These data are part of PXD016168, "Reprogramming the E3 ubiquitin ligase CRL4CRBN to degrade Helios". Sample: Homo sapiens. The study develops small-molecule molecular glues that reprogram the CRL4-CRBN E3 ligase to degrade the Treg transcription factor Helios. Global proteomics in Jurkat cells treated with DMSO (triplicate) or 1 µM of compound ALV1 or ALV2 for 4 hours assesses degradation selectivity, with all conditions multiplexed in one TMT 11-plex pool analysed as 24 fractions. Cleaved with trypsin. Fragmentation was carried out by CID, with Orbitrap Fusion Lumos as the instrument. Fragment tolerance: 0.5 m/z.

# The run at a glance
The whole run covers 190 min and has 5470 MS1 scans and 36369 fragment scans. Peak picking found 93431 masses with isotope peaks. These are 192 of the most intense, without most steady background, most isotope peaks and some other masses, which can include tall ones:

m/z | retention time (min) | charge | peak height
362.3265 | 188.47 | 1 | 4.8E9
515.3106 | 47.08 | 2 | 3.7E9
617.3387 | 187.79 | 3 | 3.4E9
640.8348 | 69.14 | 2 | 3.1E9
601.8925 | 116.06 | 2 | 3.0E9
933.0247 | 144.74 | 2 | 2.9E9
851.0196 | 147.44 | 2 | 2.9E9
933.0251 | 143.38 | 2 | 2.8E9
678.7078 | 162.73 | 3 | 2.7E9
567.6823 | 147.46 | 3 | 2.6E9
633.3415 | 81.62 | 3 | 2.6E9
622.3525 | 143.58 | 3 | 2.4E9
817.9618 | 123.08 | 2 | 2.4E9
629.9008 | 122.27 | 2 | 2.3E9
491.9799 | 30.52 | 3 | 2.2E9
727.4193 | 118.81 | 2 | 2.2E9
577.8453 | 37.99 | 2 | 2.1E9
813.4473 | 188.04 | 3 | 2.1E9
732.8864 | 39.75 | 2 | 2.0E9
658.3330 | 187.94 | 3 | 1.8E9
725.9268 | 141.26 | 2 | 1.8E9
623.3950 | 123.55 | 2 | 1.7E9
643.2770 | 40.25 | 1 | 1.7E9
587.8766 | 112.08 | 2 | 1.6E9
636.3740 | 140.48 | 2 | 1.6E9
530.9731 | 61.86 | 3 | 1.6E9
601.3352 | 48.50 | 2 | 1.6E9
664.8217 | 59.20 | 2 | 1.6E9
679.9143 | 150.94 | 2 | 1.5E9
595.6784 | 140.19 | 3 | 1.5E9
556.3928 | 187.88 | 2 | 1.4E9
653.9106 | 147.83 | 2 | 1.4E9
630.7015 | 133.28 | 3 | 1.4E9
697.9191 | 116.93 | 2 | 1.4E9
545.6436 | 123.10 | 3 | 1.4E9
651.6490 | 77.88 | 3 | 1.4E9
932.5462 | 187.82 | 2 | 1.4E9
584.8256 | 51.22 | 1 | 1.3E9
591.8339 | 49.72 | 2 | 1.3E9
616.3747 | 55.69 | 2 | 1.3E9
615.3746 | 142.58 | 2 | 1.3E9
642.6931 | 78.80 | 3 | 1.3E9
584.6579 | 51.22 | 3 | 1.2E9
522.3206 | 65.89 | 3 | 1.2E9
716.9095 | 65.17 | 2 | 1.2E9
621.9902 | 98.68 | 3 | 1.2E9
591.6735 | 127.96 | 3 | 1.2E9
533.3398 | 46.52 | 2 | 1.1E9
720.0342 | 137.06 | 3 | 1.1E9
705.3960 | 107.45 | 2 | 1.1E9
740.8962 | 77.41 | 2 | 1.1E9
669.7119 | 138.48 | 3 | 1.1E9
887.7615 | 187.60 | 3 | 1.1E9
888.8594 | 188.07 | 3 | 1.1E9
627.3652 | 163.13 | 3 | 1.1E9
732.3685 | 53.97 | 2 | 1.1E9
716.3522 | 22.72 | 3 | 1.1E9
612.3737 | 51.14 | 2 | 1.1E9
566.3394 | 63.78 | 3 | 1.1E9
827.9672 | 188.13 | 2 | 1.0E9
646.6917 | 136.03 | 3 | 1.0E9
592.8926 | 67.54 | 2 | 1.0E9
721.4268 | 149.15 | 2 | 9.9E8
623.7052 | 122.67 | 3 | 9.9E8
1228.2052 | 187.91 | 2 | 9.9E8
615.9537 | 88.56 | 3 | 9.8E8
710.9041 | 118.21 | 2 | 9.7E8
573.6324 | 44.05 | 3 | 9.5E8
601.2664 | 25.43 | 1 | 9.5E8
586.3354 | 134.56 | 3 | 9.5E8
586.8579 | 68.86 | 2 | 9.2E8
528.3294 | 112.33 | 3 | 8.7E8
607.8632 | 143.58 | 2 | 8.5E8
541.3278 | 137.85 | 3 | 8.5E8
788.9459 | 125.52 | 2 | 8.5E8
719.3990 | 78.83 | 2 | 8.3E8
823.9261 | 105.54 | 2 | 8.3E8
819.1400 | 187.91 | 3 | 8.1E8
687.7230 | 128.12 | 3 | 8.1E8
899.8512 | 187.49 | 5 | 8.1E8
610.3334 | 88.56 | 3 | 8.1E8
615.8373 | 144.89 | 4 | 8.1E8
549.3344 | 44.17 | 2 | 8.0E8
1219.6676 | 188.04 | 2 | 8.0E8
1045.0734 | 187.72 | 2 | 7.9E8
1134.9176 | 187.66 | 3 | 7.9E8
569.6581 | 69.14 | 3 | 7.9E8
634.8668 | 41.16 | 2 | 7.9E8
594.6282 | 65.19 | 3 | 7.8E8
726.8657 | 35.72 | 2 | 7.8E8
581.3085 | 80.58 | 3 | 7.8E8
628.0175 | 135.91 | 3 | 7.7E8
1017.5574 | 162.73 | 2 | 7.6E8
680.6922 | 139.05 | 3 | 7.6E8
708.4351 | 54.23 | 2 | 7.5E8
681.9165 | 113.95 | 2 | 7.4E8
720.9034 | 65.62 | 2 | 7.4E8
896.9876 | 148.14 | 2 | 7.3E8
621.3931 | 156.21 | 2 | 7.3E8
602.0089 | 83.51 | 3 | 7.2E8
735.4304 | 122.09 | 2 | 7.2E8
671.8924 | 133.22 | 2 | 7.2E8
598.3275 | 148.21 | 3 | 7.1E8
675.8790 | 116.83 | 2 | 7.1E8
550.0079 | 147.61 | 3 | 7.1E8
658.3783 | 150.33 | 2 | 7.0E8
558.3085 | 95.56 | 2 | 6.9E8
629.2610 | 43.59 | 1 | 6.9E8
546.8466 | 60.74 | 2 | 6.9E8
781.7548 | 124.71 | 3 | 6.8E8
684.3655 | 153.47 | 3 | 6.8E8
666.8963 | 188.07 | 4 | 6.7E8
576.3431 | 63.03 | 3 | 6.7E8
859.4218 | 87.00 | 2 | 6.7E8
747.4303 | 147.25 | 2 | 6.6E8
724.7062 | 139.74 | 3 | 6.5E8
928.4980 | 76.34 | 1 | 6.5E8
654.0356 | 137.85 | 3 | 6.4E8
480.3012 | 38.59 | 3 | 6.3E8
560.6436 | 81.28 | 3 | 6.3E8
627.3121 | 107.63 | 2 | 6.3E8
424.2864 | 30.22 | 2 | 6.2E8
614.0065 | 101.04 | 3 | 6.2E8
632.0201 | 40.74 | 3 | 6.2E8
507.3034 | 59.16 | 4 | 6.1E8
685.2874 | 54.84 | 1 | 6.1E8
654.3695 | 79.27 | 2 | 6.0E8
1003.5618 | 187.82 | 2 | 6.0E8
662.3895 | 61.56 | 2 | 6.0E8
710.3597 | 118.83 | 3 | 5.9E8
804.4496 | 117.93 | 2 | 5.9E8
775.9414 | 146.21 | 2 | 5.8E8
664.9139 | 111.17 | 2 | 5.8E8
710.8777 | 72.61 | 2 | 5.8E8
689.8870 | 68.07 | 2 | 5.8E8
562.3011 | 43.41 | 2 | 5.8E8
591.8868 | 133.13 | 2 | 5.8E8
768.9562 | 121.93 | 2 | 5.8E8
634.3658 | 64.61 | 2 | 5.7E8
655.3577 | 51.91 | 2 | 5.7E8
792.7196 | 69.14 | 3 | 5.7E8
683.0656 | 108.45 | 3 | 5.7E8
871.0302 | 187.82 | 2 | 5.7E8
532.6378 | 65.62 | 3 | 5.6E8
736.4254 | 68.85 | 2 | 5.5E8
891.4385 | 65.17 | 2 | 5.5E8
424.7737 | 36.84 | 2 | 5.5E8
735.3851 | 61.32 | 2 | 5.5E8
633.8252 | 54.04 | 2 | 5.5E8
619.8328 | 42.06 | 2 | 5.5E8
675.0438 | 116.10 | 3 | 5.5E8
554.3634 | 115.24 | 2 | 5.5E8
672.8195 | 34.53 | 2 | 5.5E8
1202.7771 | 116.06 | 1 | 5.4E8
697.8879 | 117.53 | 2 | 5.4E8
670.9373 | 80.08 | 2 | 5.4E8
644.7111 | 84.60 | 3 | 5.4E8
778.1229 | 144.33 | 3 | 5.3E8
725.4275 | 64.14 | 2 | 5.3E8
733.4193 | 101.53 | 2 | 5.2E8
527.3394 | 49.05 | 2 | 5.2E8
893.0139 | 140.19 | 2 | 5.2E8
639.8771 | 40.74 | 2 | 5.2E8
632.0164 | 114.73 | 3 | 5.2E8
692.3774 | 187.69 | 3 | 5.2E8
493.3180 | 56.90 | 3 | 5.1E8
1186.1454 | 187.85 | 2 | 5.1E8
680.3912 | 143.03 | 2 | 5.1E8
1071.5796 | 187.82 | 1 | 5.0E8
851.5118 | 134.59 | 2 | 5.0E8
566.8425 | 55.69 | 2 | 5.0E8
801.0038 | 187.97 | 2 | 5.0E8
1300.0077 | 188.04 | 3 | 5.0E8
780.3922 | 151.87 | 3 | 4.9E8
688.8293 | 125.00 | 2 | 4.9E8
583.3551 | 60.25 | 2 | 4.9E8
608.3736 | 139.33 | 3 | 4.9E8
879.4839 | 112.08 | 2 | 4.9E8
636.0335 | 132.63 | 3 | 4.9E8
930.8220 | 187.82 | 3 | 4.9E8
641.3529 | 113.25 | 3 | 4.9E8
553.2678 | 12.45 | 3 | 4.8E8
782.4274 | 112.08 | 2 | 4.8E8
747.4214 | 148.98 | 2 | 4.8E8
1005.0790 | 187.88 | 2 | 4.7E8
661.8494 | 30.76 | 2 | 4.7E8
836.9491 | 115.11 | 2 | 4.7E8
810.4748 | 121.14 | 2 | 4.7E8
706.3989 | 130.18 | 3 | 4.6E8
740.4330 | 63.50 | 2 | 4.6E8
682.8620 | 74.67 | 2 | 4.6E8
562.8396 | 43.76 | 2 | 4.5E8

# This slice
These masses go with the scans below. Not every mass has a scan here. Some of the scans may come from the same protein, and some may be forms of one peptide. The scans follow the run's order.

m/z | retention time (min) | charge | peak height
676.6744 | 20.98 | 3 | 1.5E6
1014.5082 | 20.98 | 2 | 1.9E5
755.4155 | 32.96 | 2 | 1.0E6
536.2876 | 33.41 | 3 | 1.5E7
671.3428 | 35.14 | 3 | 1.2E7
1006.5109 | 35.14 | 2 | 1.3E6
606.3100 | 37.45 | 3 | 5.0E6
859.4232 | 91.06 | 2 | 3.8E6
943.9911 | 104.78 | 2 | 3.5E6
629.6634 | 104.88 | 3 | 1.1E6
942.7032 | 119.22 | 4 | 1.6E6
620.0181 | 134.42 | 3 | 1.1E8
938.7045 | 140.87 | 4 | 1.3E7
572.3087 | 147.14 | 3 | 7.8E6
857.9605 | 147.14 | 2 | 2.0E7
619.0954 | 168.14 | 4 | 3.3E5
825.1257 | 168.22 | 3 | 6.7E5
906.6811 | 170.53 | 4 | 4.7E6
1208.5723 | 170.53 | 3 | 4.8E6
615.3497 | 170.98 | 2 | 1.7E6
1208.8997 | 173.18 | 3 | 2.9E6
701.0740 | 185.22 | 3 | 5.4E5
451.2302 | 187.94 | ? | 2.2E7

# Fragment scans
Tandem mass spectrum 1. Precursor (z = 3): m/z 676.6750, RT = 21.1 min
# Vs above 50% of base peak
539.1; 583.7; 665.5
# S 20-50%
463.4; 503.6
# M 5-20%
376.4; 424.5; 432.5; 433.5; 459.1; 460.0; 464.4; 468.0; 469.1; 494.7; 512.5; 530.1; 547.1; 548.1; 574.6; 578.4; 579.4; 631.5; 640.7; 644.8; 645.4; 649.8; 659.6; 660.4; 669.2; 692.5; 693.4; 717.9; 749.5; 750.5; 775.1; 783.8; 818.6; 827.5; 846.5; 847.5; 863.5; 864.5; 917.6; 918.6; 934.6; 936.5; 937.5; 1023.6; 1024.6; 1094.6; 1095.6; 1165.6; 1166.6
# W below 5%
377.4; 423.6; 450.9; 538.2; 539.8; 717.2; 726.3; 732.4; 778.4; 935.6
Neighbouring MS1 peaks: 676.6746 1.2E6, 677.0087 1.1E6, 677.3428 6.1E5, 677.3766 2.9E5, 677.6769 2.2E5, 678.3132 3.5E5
Fragment assignments: y1 (376.4), y2 (463.4), y3 (578.4), y4 (692.5), y5 (749.5), y6 (863.5), y6^2 (432.5), y7 (934.6), y9^2 (547.1), b5 (778.4), b7 (936.5), b8 (1023.6), b8^2 (512.5), b9 (1094.6), b9^2 (548.1), b10 (1165.6), b10^2 (583.7), b11^2 (640.7), b12^2 (669.2), y5-17 (732.4), y6-17 (846.5), b9-18^2 (539.1), b11-18^2 (631.5), y8^2 or b8-18^2 (503.6), y1 isotope (377.4), y2 isotope (464.4), y3 isotope (579.4), y4 isotope (693.4), y7 isotope (935.6)
Putative peptide: [TMT6plex]-IM[Oxidation]SSNSASAANGNDSK[TMT6plex]
Match confidence: 99%

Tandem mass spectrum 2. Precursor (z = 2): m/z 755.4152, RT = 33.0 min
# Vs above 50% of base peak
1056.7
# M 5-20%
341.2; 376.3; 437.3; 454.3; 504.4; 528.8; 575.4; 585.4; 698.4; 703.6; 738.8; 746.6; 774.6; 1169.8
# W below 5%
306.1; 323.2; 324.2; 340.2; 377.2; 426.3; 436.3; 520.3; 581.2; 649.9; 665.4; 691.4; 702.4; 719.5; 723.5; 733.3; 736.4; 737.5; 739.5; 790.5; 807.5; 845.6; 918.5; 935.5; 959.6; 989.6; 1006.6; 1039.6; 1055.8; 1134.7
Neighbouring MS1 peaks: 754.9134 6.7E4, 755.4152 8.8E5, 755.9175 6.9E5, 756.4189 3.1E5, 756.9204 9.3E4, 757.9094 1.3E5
Fragment assignments: y1 (376.3), y2 (504.4), y3 (575.4), y4 (703.6), y5 (774.6), y6 (845.6), y7 (959.6), y8 (1056.7), y8^2 (528.8), y9 (1169.8), y9^2 (585.4), y10^2 (649.9), y11^2 (698.4), b3 (341.2), b4 (454.3), b6 (665.4), b7 (736.4), b8 (807.5), b9 (935.5), b10 (1006.6), b11 (1134.7), y8-17 (1039.6), b3-18 (323.2), b3-17 (324.2), b4-18 (436.3), b4-17 (437.3), b7-17 (719.5), b8-17 (790.5), b9-17 (918.5), b10-17 (989.6), a4 (426.3), precursor-18^2 (746.6), y1 isotope (377.2)
Putative peptide: NPELPNAAQAQK[TMT6plex]
Match confidence: 99%

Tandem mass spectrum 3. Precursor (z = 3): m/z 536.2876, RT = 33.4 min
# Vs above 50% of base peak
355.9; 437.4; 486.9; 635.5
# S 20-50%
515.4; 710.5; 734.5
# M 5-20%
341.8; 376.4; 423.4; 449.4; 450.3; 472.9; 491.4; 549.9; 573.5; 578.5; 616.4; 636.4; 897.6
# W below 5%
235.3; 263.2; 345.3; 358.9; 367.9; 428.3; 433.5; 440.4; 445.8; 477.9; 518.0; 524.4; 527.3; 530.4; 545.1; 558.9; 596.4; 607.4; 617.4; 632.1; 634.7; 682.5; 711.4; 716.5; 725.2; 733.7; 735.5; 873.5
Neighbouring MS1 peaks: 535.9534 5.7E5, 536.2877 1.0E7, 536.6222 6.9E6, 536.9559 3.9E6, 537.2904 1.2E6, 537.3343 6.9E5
Fragment assignments: y1 (376.4), y2 (491.4), y3 (578.5), y4 (635.5), y5 (734.5), y6 (897.6), y6^2 (449.4), y7^2 (518.0), y9^2 (632.1), b1 (345.3), b3 (573.5), b4 (710.5), b4^2 (355.9), b5 (873.5), b5^2 (437.4), b6^2 (486.9), b7^2 (515.4), b8^2 (558.9), b9^2 (616.4), y5-18 (716.5), b8-18^2 (549.9), precursor-18^3 (530.4), y4 isotope (636.4), b4 isotope (711.4), y5 isotope (735.5)
Putative peptide: [TMT6plex]-DVEHYVGSDK[TMT6plex]
Match confidence: 99%

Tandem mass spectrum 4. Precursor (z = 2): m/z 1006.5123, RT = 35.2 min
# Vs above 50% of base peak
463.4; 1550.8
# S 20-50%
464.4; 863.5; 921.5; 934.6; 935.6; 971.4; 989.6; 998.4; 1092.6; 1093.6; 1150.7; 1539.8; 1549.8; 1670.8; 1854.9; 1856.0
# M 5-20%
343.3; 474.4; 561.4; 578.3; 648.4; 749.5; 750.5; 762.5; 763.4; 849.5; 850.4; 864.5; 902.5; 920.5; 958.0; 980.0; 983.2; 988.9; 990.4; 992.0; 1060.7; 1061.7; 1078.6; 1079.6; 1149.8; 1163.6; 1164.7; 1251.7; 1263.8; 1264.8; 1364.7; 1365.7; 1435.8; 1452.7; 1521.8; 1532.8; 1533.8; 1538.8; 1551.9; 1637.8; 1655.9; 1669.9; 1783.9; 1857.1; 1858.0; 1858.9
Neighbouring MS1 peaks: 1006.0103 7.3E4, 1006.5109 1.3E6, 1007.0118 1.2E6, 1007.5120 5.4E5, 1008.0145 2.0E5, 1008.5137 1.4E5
Compared with scan 1, the neutral mass is about 15.99 Da lighter. Shared peaks include that scan's y2, y3, y5, y6 and y7. Moved by the same mass: that scan's b5 to 762.5, b7 to 920.5, b9 to 1078.6, b10 to 1149.8.
Fragment assignments: y2 (463.4), y3 (578.3), y5 (749.5), y6 (863.5), y7 (934.6), y9 (1092.6), y10 (1163.6), y12 (1364.7), y14 (1538.8), y15 (1669.9), b1 (343.3), b2 (474.4), b3 (561.4), b4 (648.4), b5 (762.5), b6 (849.5), b7 (920.5), b9 (1078.6), b10 (1149.8), b11 (1263.8), b14 (1549.8), b7-18 (902.5), b8-18 (989.6), b9-18 (1060.7), b14-17 (1532.8), precursor-17^2 (998.4), y2 isotope (464.4), y5 isotope (750.5), y6 isotope (864.5), b14-17 isotope (1533.8)
Putative peptide: [TMT6plex]-IMSSNSASAANGNDSK[TMT6plex]
Match confidence: 99%

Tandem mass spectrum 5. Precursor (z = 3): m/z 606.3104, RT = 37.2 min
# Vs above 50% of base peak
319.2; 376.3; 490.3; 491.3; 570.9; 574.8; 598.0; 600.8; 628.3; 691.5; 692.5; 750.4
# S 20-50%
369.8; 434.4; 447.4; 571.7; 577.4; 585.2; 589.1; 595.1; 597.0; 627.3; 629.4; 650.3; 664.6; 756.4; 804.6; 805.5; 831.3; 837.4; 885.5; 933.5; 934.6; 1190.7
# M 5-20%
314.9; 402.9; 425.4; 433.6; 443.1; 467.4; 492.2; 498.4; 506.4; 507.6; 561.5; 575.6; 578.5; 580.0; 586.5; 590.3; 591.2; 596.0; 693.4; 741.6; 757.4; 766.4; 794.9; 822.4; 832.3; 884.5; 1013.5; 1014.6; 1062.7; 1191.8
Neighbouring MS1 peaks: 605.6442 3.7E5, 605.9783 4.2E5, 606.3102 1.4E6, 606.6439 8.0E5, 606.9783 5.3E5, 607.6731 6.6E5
Fragment assignments: y3 (319.2), y4 (434.4), y5 (491.3), y6 (628.3), y6^2 (314.9), y7 (756.4), y8 (884.5), y8^2 (443.1), y9 (1013.5), y10^3 (376.3), b2 (506.4), b3 (577.4), b4 (691.5), b5 (804.6), b6 (933.5), b8^2 (595.1), y9-18^2 (498.4), b8-18^2 (586.5), y5 isotope (492.2), b3 isotope (578.5), y6 isotope (629.4)
Putative peptide: [TMT6plex]-YLANIEQQHGN[Deamidated]SGR
Match confidence: 75%
Could also be: [TMT6plex]-YLANIEQQ[Deamidated]HGNSGR (prob. 15%); [TMT6plex]-YLANIEQ[Deamidated]QHGNSGR (prob. 5%)
Too few site-determining ions to place the modification firmly.

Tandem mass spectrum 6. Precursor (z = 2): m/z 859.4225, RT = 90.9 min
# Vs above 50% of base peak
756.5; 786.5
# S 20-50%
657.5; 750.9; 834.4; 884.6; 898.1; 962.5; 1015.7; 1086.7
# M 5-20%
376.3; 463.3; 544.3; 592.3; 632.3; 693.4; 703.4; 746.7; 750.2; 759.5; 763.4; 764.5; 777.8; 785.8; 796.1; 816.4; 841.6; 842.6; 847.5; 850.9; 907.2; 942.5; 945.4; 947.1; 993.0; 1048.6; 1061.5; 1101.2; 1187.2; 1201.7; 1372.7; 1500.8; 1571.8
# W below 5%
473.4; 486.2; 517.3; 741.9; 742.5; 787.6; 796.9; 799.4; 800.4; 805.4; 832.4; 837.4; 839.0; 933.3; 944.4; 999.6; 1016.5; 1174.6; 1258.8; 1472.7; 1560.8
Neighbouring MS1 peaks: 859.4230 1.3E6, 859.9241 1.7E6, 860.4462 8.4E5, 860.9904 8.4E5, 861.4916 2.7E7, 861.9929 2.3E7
Fragment assignments: y5 (517.3), y6 (632.3), y7 (703.4), y8 (834.4), y9 (962.5), y10 (1061.5), y11 (1174.6), b2 (473.4), b3 (544.3), b4 (657.5), b5 (756.5), b6 (884.6), b7 (1015.7), b8 (1086.7), b9 (1201.7), b10 (1258.8), b11 (1372.7), b12 (1500.8), b13 (1571.8), y8-18 (816.4), y9-18 (944.4), y9-17 (945.4), a12 (1472.7), b7 isotope (1016.5)
Putative peptide: [TMT6plex]-ENALVQMADGNQAQ
Match confidence: 99%

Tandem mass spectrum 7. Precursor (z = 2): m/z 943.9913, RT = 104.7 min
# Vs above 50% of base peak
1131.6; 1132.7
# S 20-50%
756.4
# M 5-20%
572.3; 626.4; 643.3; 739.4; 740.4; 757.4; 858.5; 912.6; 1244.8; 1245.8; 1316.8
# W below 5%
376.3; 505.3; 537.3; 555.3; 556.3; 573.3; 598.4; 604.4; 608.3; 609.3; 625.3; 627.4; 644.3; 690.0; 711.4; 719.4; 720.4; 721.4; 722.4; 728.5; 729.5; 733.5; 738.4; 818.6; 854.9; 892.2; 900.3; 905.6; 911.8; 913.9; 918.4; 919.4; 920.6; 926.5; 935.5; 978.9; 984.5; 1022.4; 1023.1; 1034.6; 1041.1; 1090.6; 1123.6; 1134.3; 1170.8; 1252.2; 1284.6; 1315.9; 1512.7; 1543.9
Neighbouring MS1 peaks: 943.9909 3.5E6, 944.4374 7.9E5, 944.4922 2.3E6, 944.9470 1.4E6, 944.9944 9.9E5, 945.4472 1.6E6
Fragment assignments: y1 (376.3), y3 (604.4), y4 (719.4), y5 (818.6), y8 (1131.6), y9 (1244.8), y10 (1315.9), b5 (572.3), b6 (643.3), b7 (756.4), b5-17 (555.3), b6-17 (626.4), b7-18 (738.4), b7-17 (739.4), a7 (728.5), b5 isotope (573.3), b6-17 isotope (627.4)
Putative peptide: SPC[Carbamidomethyl]NLAIPSEVDVEK[TMT6plex]
Match confidence: 99%

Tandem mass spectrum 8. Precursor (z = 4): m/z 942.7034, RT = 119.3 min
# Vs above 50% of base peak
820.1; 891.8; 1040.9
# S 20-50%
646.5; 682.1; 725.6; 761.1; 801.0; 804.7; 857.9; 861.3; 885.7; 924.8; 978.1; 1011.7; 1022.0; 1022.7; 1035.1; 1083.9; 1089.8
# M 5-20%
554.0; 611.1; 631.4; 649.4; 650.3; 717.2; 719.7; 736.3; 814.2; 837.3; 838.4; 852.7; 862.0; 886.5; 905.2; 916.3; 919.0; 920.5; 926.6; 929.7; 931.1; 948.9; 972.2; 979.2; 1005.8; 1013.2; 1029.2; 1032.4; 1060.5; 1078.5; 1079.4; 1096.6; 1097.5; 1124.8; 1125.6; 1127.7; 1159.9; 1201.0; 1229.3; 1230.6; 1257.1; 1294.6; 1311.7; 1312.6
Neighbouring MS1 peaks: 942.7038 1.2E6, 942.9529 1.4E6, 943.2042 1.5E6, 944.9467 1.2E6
Fragment assignments: y6^2 (554.0), y7^2 (611.1), y8^2 (646.5), y10^2 (725.6), y11^2 (761.1), y12^2 (804.7), y14^2 (905.2), y16^2 (1022.0), y17^3 (719.7), y19^2 (1201.0), y19^3 (801.0), y20^2 (1229.3), y20^3 (820.1), y21^3 (857.9), y22^3 (891.8), y24^3 (978.1), y25^3 (1011.7), y26^3 (1040.9), y27^3 (1089.8), b6 (649.4), b7 (736.3), b8 (837.3), b10 (1096.6), b12 (1311.7), b21^2 (1124.8), b22^2 (1159.9), b6-18 (631.4), b12-17 (1294.6), y9^2 or y16^3 (682.1), b10-18 or y17^2 (1078.5), b6 isotope (650.3), b10 isotope (1097.5), b12 isotope (1312.6)
Putative peptide: GSDELFSTC[Carbamidomethyl]VTNGPFIM[Oxidation]SSNSASAANGNDSK[TMT6plex]K[TMT6plex]
Match confidence: 99%

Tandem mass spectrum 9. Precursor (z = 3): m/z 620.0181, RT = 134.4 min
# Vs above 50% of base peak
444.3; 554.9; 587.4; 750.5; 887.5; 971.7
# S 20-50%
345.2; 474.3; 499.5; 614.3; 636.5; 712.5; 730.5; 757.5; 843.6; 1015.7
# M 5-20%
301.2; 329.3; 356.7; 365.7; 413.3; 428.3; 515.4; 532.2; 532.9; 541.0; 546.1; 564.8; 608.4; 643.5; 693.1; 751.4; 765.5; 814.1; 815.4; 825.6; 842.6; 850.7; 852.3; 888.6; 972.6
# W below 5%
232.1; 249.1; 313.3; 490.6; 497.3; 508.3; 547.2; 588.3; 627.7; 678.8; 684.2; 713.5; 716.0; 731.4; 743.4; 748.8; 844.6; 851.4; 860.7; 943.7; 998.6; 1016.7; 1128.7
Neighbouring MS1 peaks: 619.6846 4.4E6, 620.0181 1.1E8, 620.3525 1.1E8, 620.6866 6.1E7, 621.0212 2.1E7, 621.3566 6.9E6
Fragment assignments: y2 (232.1), y3 (345.2), y4 (474.3), y5 (587.4), y6 (750.5), y7 (887.5), y7^2 (444.3), y8 (1015.7), y8^2 (508.3), y9 (1128.7), y9^2 (564.8), y10^2 (608.4), y12^2 (716.0), y13^2 (765.5), b1 (329.3), b2 (428.3), b3 (515.4), b4 (643.5), b5 (730.5), b6 (843.6), b7 (971.7), b8^2 (554.9), b9^2 (636.5), b10^2 (693.1), b11^2 (757.5), b12^2 (814.1), b13^2 (842.6), y8-17 (998.6), b3-18 (497.3), b5-18 (712.5), b6-18 (825.6), b8-18^2 (546.1), precursor-18^3 (614.3), y5 isotope (588.3), b5 isotope (731.4), y6 isotope (751.4), b6 isotope (844.6), y7 isotope (888.6), b7 isotope (972.6), y8 isotope (1016.7)
Putative peptide: [TMT6plex]-VVSQSLQHYLELGR
Match confidence: 99%

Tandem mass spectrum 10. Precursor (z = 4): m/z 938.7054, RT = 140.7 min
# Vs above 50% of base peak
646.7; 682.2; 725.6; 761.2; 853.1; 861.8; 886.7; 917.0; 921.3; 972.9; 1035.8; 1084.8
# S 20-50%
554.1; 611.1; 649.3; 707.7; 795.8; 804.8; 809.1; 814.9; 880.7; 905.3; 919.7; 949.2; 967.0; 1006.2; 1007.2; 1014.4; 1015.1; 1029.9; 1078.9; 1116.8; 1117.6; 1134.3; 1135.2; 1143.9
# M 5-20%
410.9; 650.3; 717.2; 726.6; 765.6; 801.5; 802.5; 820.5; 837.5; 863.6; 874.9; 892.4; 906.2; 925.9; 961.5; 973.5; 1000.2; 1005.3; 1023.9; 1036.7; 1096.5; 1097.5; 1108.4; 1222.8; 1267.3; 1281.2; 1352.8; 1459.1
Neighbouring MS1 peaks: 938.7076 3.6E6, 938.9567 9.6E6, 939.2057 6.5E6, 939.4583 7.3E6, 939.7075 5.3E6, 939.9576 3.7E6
Compared with scan 8, the neutral mass is about 15.99 Da lighter. Recurring here: that scan's b6, b8, b10, y6^2, y7^2, y8^2 and y10^2. Moved by the same mass, divided by the ion's charge: scan 8's b21^2 to 1116.8, y16^2 to 1014.4, y19^3 to 795.8, y25^3 to 1006.2.
Fragment assignments: y3 (820.5), y3^2 (410.9), y6^2 (554.1), y7^2 (611.1), y8^2 (646.7), y10^2 (725.6), y16^2 (1014.4), y19^3 (795.8), y25^3 (1006.2), b6 (649.3), b8 (837.5), b10 (1096.5), b16^2 (863.6), b21^2 (1116.8), b6 isotope (650.3), b10 isotope (1097.5)
Putative peptide: GSDELFSTC[Carbamidomethyl]VTNGPFIMSSNSASAANGNDSK[TMT6plex]K[TMT6plex]
Match confidence: 99%

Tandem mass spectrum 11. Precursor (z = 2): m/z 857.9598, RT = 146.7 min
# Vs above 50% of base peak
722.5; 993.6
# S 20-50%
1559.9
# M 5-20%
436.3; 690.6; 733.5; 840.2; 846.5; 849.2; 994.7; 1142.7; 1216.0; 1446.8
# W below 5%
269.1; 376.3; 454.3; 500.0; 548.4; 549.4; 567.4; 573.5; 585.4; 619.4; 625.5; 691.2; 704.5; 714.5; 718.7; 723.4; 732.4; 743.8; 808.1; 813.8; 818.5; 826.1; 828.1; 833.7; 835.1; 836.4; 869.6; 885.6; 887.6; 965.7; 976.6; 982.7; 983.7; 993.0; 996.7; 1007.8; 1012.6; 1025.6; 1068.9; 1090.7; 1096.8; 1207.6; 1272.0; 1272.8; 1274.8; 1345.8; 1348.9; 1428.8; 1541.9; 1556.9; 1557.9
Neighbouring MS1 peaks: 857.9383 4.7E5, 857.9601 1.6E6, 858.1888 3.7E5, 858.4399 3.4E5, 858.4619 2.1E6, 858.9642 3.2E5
Fragment assignments: y2 (269.1), y6 (625.5), y7 (722.5), y8 (869.6), y9 (982.7), y10 (1096.8), b3 (619.4), b4 (733.5), b5 (846.5), b6 (993.6), b7 (1090.7), b9 (1274.8), b10 (1345.8), b11 (1446.8), b12 (1559.9), y7-18 (704.5), y11-17 (1207.6), b6-17 (976.6), b11-18 (1428.8), b12-18 (1541.9), a5 (818.5), precursor-18^2 (849.2), y7 isotope (723.4), b6 isotope (994.7)
Putative peptide: [TMT6plex]-NFQNIFPPSATLH
Match confidence: 99%

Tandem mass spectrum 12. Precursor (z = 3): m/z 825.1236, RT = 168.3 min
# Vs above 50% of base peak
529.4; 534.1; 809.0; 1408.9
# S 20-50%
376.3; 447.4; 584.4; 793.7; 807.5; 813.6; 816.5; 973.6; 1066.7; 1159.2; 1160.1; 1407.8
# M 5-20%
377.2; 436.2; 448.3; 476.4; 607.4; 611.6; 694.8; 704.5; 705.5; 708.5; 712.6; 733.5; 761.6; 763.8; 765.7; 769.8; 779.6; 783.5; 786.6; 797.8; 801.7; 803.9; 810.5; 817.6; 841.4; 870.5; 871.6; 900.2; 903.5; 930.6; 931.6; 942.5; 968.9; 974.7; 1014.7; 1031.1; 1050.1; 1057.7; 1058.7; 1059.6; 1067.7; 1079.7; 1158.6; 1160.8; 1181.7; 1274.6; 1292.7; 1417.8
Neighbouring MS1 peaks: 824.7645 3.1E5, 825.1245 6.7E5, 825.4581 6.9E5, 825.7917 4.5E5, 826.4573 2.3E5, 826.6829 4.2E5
Fragment assignments: y1 (376.3), y2 (447.4), y3 (584.4), y4 (712.6), y5 (783.5), y6 (870.5), y8 (1066.7), y8^2 (534.1), y9 (1181.7), y11^2 (708.5), b4 (704.5), b6 (930.6), b9 (1292.7), b10 (1407.8), b9-18 (1274.6), b12-18^2 (793.7), b7 or y17^2 (1058.7), y2 isotope (448.3), b4 isotope (705.5), y6 isotope (871.6), b6 isotope (931.6), y8 isotope (1067.7)
Putative peptide: [TMT6plex]-QFQALLQYADPVSAQHAK[TMT6plex]
Match confidence: 99%

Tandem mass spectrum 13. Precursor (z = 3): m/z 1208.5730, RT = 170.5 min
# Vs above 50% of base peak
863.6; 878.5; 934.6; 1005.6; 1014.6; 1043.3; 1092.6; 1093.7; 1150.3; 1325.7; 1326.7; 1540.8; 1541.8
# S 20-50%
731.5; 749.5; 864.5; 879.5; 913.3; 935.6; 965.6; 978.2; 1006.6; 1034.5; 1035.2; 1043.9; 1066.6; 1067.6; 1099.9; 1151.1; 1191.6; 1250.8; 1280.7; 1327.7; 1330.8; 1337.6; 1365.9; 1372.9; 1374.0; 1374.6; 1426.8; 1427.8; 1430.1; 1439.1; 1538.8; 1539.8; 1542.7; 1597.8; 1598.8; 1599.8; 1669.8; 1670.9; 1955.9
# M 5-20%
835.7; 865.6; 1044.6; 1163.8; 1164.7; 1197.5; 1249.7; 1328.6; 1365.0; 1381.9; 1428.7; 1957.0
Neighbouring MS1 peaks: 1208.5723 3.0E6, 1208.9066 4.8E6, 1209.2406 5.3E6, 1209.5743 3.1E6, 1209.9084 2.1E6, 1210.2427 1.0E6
Relative to scan 4, this peptide measures about 1611.69 Da heavier. Shared peaks include that scan's y5, y6, y7, y9, y10, y14 and y15.
Fragment assignments: y5 (749.5), y6 (863.6), y7 (934.6), y8 (1005.6), y9 (1092.6), y10 (1163.8), y11 (1250.8), y14 (1538.8), y15 (1669.8), y15^2 (835.7), y20^2 (1099.9), y21^2 (1150.3), y25^2 (1374.0), b5 (731.5), b6 (878.5), b8 (1066.6), b10 (1325.7), b11 (1426.8), b12 (1540.8), b13 (1597.8), b16^2 (978.2), b17^2 (1043.9), b7 or y17^2 (965.6), y6 isotope (864.5), b6 isotope (879.5), y7 isotope (935.6), y8 isotope (1006.6), b8 isotope (1067.6), y9 isotope (1093.7), y14 isotope (1539.8), b12 isotope (1541.8), y15 isotope (1670.9)
Putative peptide: [TMT6plex]-GSDELFSTC[Carbamidomethyl]VTNGPFIMSSNSASAANGNDSK[TMT6plex]
Match confidence: 99%

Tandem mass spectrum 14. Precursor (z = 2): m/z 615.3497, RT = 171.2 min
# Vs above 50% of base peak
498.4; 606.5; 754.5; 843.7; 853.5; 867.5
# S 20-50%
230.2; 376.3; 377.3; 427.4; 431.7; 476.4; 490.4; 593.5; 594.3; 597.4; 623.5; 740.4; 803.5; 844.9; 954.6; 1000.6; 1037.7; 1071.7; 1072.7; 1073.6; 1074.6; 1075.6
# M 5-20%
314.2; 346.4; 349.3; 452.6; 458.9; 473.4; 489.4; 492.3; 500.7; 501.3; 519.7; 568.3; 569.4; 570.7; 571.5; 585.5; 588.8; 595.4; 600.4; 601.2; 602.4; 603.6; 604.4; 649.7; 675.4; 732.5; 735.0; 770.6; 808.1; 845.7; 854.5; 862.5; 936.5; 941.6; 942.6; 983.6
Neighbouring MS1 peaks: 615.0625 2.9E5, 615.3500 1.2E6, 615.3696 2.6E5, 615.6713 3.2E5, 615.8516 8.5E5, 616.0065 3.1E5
Fragment assignments: y6 (754.5), y7 (853.5), y7^2 (427.4), b1 (377.3), b3 (623.5), b5 (867.5), b6 (954.6), b6-18 (936.5), b7-18 (1037.7), a1 (349.3), y4 or b2 (476.4), precursor-18^2 (606.5), y7 isotope (854.5)
Putative peptide: [TMT6plex]-FVFMLSTR
Match confidence: 99%

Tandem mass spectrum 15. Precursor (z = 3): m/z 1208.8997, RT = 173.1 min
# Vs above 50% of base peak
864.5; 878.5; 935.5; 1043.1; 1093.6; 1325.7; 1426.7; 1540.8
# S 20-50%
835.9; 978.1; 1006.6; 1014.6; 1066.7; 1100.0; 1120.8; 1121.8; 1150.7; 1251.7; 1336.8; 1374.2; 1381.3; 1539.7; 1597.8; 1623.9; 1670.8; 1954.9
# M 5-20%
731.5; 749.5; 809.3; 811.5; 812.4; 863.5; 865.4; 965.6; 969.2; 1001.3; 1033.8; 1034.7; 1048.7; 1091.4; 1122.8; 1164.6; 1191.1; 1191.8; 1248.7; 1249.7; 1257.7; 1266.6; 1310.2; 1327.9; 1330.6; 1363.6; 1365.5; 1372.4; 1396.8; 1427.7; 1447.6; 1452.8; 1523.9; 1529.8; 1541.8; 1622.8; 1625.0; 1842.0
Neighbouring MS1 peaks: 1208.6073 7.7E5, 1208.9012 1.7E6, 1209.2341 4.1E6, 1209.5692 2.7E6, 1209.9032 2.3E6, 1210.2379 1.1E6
Relative to scan 13, the neutral mass is about 0.98 Da heavier. Shared peaks include scan 13's b12, b13, b16^2, y5, y15^2, y20^2, y21^2 and y25^2.
Fragment assignments: y5 (749.5), y6 (864.5), y7 (935.5), y8 (1006.6), y9 (1093.6), y10 (1164.6), y11 (1251.7), y13 (1452.8), y14 (1539.7), y15 (1670.8), y15^2 (835.9), y18^2 (1014.6), y19^2 (1043.1), y20^2 (1100.0), y21^2 (1150.7), y24^2 (1330.6), y25^2 (1374.2), y26^2 (1447.6), b5 (731.5), b6 (878.5), b7 (965.6), b8 (1066.7), b10 (1325.7), b11 (1426.7), b12 (1540.8), b13 (1597.8), b15 (1842.0), b16 (1954.9), b16^2 (978.1), b22^2 (1266.6), b23^2 (1310.2), b25^2 (1381.3), y22-18^2 (1191.1), b16-18^2 (969.2), b19-18^2 (1121.8), b22-18^2 (1257.7), b24-18^2 (1336.8), b25-18^2 (1372.4), y6 isotope (865.4), b11 isotope (1427.7), b12 isotope (1541.8)
Putative peptide: [TMT6plex]-GSDELFSTC[Carbamidomethyl]VTNGPFIMSSNSASAAN[Deamidated]GNDSK[TMT6plex]
Match confidence: 95%

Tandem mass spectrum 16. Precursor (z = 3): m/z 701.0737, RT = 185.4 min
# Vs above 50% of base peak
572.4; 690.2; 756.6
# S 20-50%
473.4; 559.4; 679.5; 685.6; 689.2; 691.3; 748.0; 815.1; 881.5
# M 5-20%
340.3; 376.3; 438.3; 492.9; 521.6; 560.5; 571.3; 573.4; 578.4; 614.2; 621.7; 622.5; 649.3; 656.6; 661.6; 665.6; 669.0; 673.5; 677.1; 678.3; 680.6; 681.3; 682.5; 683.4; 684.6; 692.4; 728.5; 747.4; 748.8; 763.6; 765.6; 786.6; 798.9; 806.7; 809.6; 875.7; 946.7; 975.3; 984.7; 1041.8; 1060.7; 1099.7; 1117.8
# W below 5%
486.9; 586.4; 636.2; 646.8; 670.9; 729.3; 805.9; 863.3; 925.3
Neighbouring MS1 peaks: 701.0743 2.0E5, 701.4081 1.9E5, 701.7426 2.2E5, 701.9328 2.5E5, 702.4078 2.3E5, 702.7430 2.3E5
Fragment assignments: y1 (376.3), y2 (473.4), y3 (572.4), y4 (685.6), y7 (984.7), y7^2 (492.9), y8 (1041.8), y8^2 (521.6), y9^2 (578.4), b7 (875.7), b7^2 (438.3), b8 (946.7), b9 (1060.7), b10 (1117.8), b10^2 (559.4), b14^2 (765.6), b15^2 (815.1), b4-18 (586.4), b5-18 (673.5), b10-18 (1099.7), b14-18^2 (756.6), y3 isotope (573.4)
Putative peptide: [TMT6plex]-VAFGSLAANGPTTLVD[Dehydrated]K[TMT6plex]
Match confidence: 90%

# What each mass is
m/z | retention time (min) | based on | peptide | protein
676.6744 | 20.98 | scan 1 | [TMT6plex]-IM[Oxidation]SSNSASAANGNDSK[TMT6plex] | PTBP1
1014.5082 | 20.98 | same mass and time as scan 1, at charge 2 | [TMT6plex]-IM[Oxidation]SSNSASAANGNDSK[TMT6plex] | PTBP1
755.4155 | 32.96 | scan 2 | NPELPNAAQAQK[TMT6plex] | SMARCA5
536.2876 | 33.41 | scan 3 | [TMT6plex]-DVEHYVGSDK[TMT6plex] | PHF8
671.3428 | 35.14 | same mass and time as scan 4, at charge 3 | [TMT6plex]-IMSSNSASAANGNDSK[TMT6plex] | PTBP1
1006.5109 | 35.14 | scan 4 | [TMT6plex]-IMSSNSASAANGNDSK[TMT6plex] | PTBP1
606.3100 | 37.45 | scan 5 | [TMT6plex]-YLANIEQQHGN[Deamidated]SGR (site uncertain) | NUP50
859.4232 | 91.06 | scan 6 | [TMT6plex]-ENALVQMADGNQAQ | PTBP1
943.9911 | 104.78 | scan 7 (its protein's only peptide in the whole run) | SPC[Carbamidomethyl]NLAIPSEVDVEK[TMT6plex] | SUPT20H (rests on one peptide)
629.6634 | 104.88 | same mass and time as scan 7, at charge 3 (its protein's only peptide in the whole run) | SPC[Carbamidomethyl]NLAIPSEVDVEK[TMT6plex] | SUPT20H (rests on one peptide)
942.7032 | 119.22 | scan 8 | GSDELFSTC[Carbamidomethyl]VTNGPFIM[Oxidation]SSNSASAANGNDSK[TMT6plex]K[TMT6plex] | PTBP1
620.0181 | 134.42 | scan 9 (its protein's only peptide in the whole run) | [TMT6plex]-VVSQSLQHYLELGR | UBE4B (rests on one peptide)
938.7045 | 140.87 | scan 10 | GSDELFSTC[Carbamidomethyl]VTNGPFIMSSNSASAANGNDSK[TMT6plex]K[TMT6plex] | PTBP1
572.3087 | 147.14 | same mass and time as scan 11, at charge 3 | [TMT6plex]-NFQNIFPPSATLH | PTBP1 (or a close relative)
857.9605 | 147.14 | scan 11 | [TMT6plex]-NFQNIFPPSATLH | PTBP1 (or a close relative)
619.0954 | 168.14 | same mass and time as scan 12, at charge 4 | [TMT6plex]-QFQALLQYADPVSAQHAK[TMT6plex] | PTBP1
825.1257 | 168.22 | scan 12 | [TMT6plex]-QFQALLQYADPVSAQHAK[TMT6plex] | PTBP1
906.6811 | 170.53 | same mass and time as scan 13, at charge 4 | [TMT6plex]-GSDELFSTC[Carbamidomethyl]VTNGPFIMSSNSASAANGNDSK[TMT6plex] | PTBP1
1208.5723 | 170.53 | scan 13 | [TMT6plex]-GSDELFSTC[Carbamidomethyl]VTNGPFIMSSNSASAANGNDSK[TMT6plex] | PTBP1
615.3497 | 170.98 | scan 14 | [TMT6plex]-FVFMLSTR | SMARCA5
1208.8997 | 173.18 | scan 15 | [TMT6plex]-GSDELFSTC[Carbamidomethyl]VTNGPFIMSSNSASAAN[Deamidated]GNDSK[TMT6plex] | PTBP1
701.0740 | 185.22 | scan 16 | [TMT6plex]-VAFGSLAANGPTTLVD[Dehydrated]K[TMT6plex] | NUP50
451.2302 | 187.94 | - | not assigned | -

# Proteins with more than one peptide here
- Scans 1, 4, 6, 8, 10, 11, 12, 13 and 15: 6 peptides of Polypyrimidine tract-binding protein 1 (PTBP1, P26599). These scans cover residues 15-46, 221-238, 401-414 and 471-483 of its 557 residues. 1 of the peptides could also come from a close relative.
- Scans 2 and 14: 2 peptides of SWI/SNF-related matrix-associated actin-dependent regulator of chromatin subfamily A member 5 (SMARCA5, O60264). These scans cover residues 553-560 and 803-814 of its 1052 residues.
- Scans 5 and 16: 2 peptides of Nuclear pore complex protein Nup50 (NUP50, Q9UKX7). These scans cover residues 111-127 and 193-206 of its 468 residues.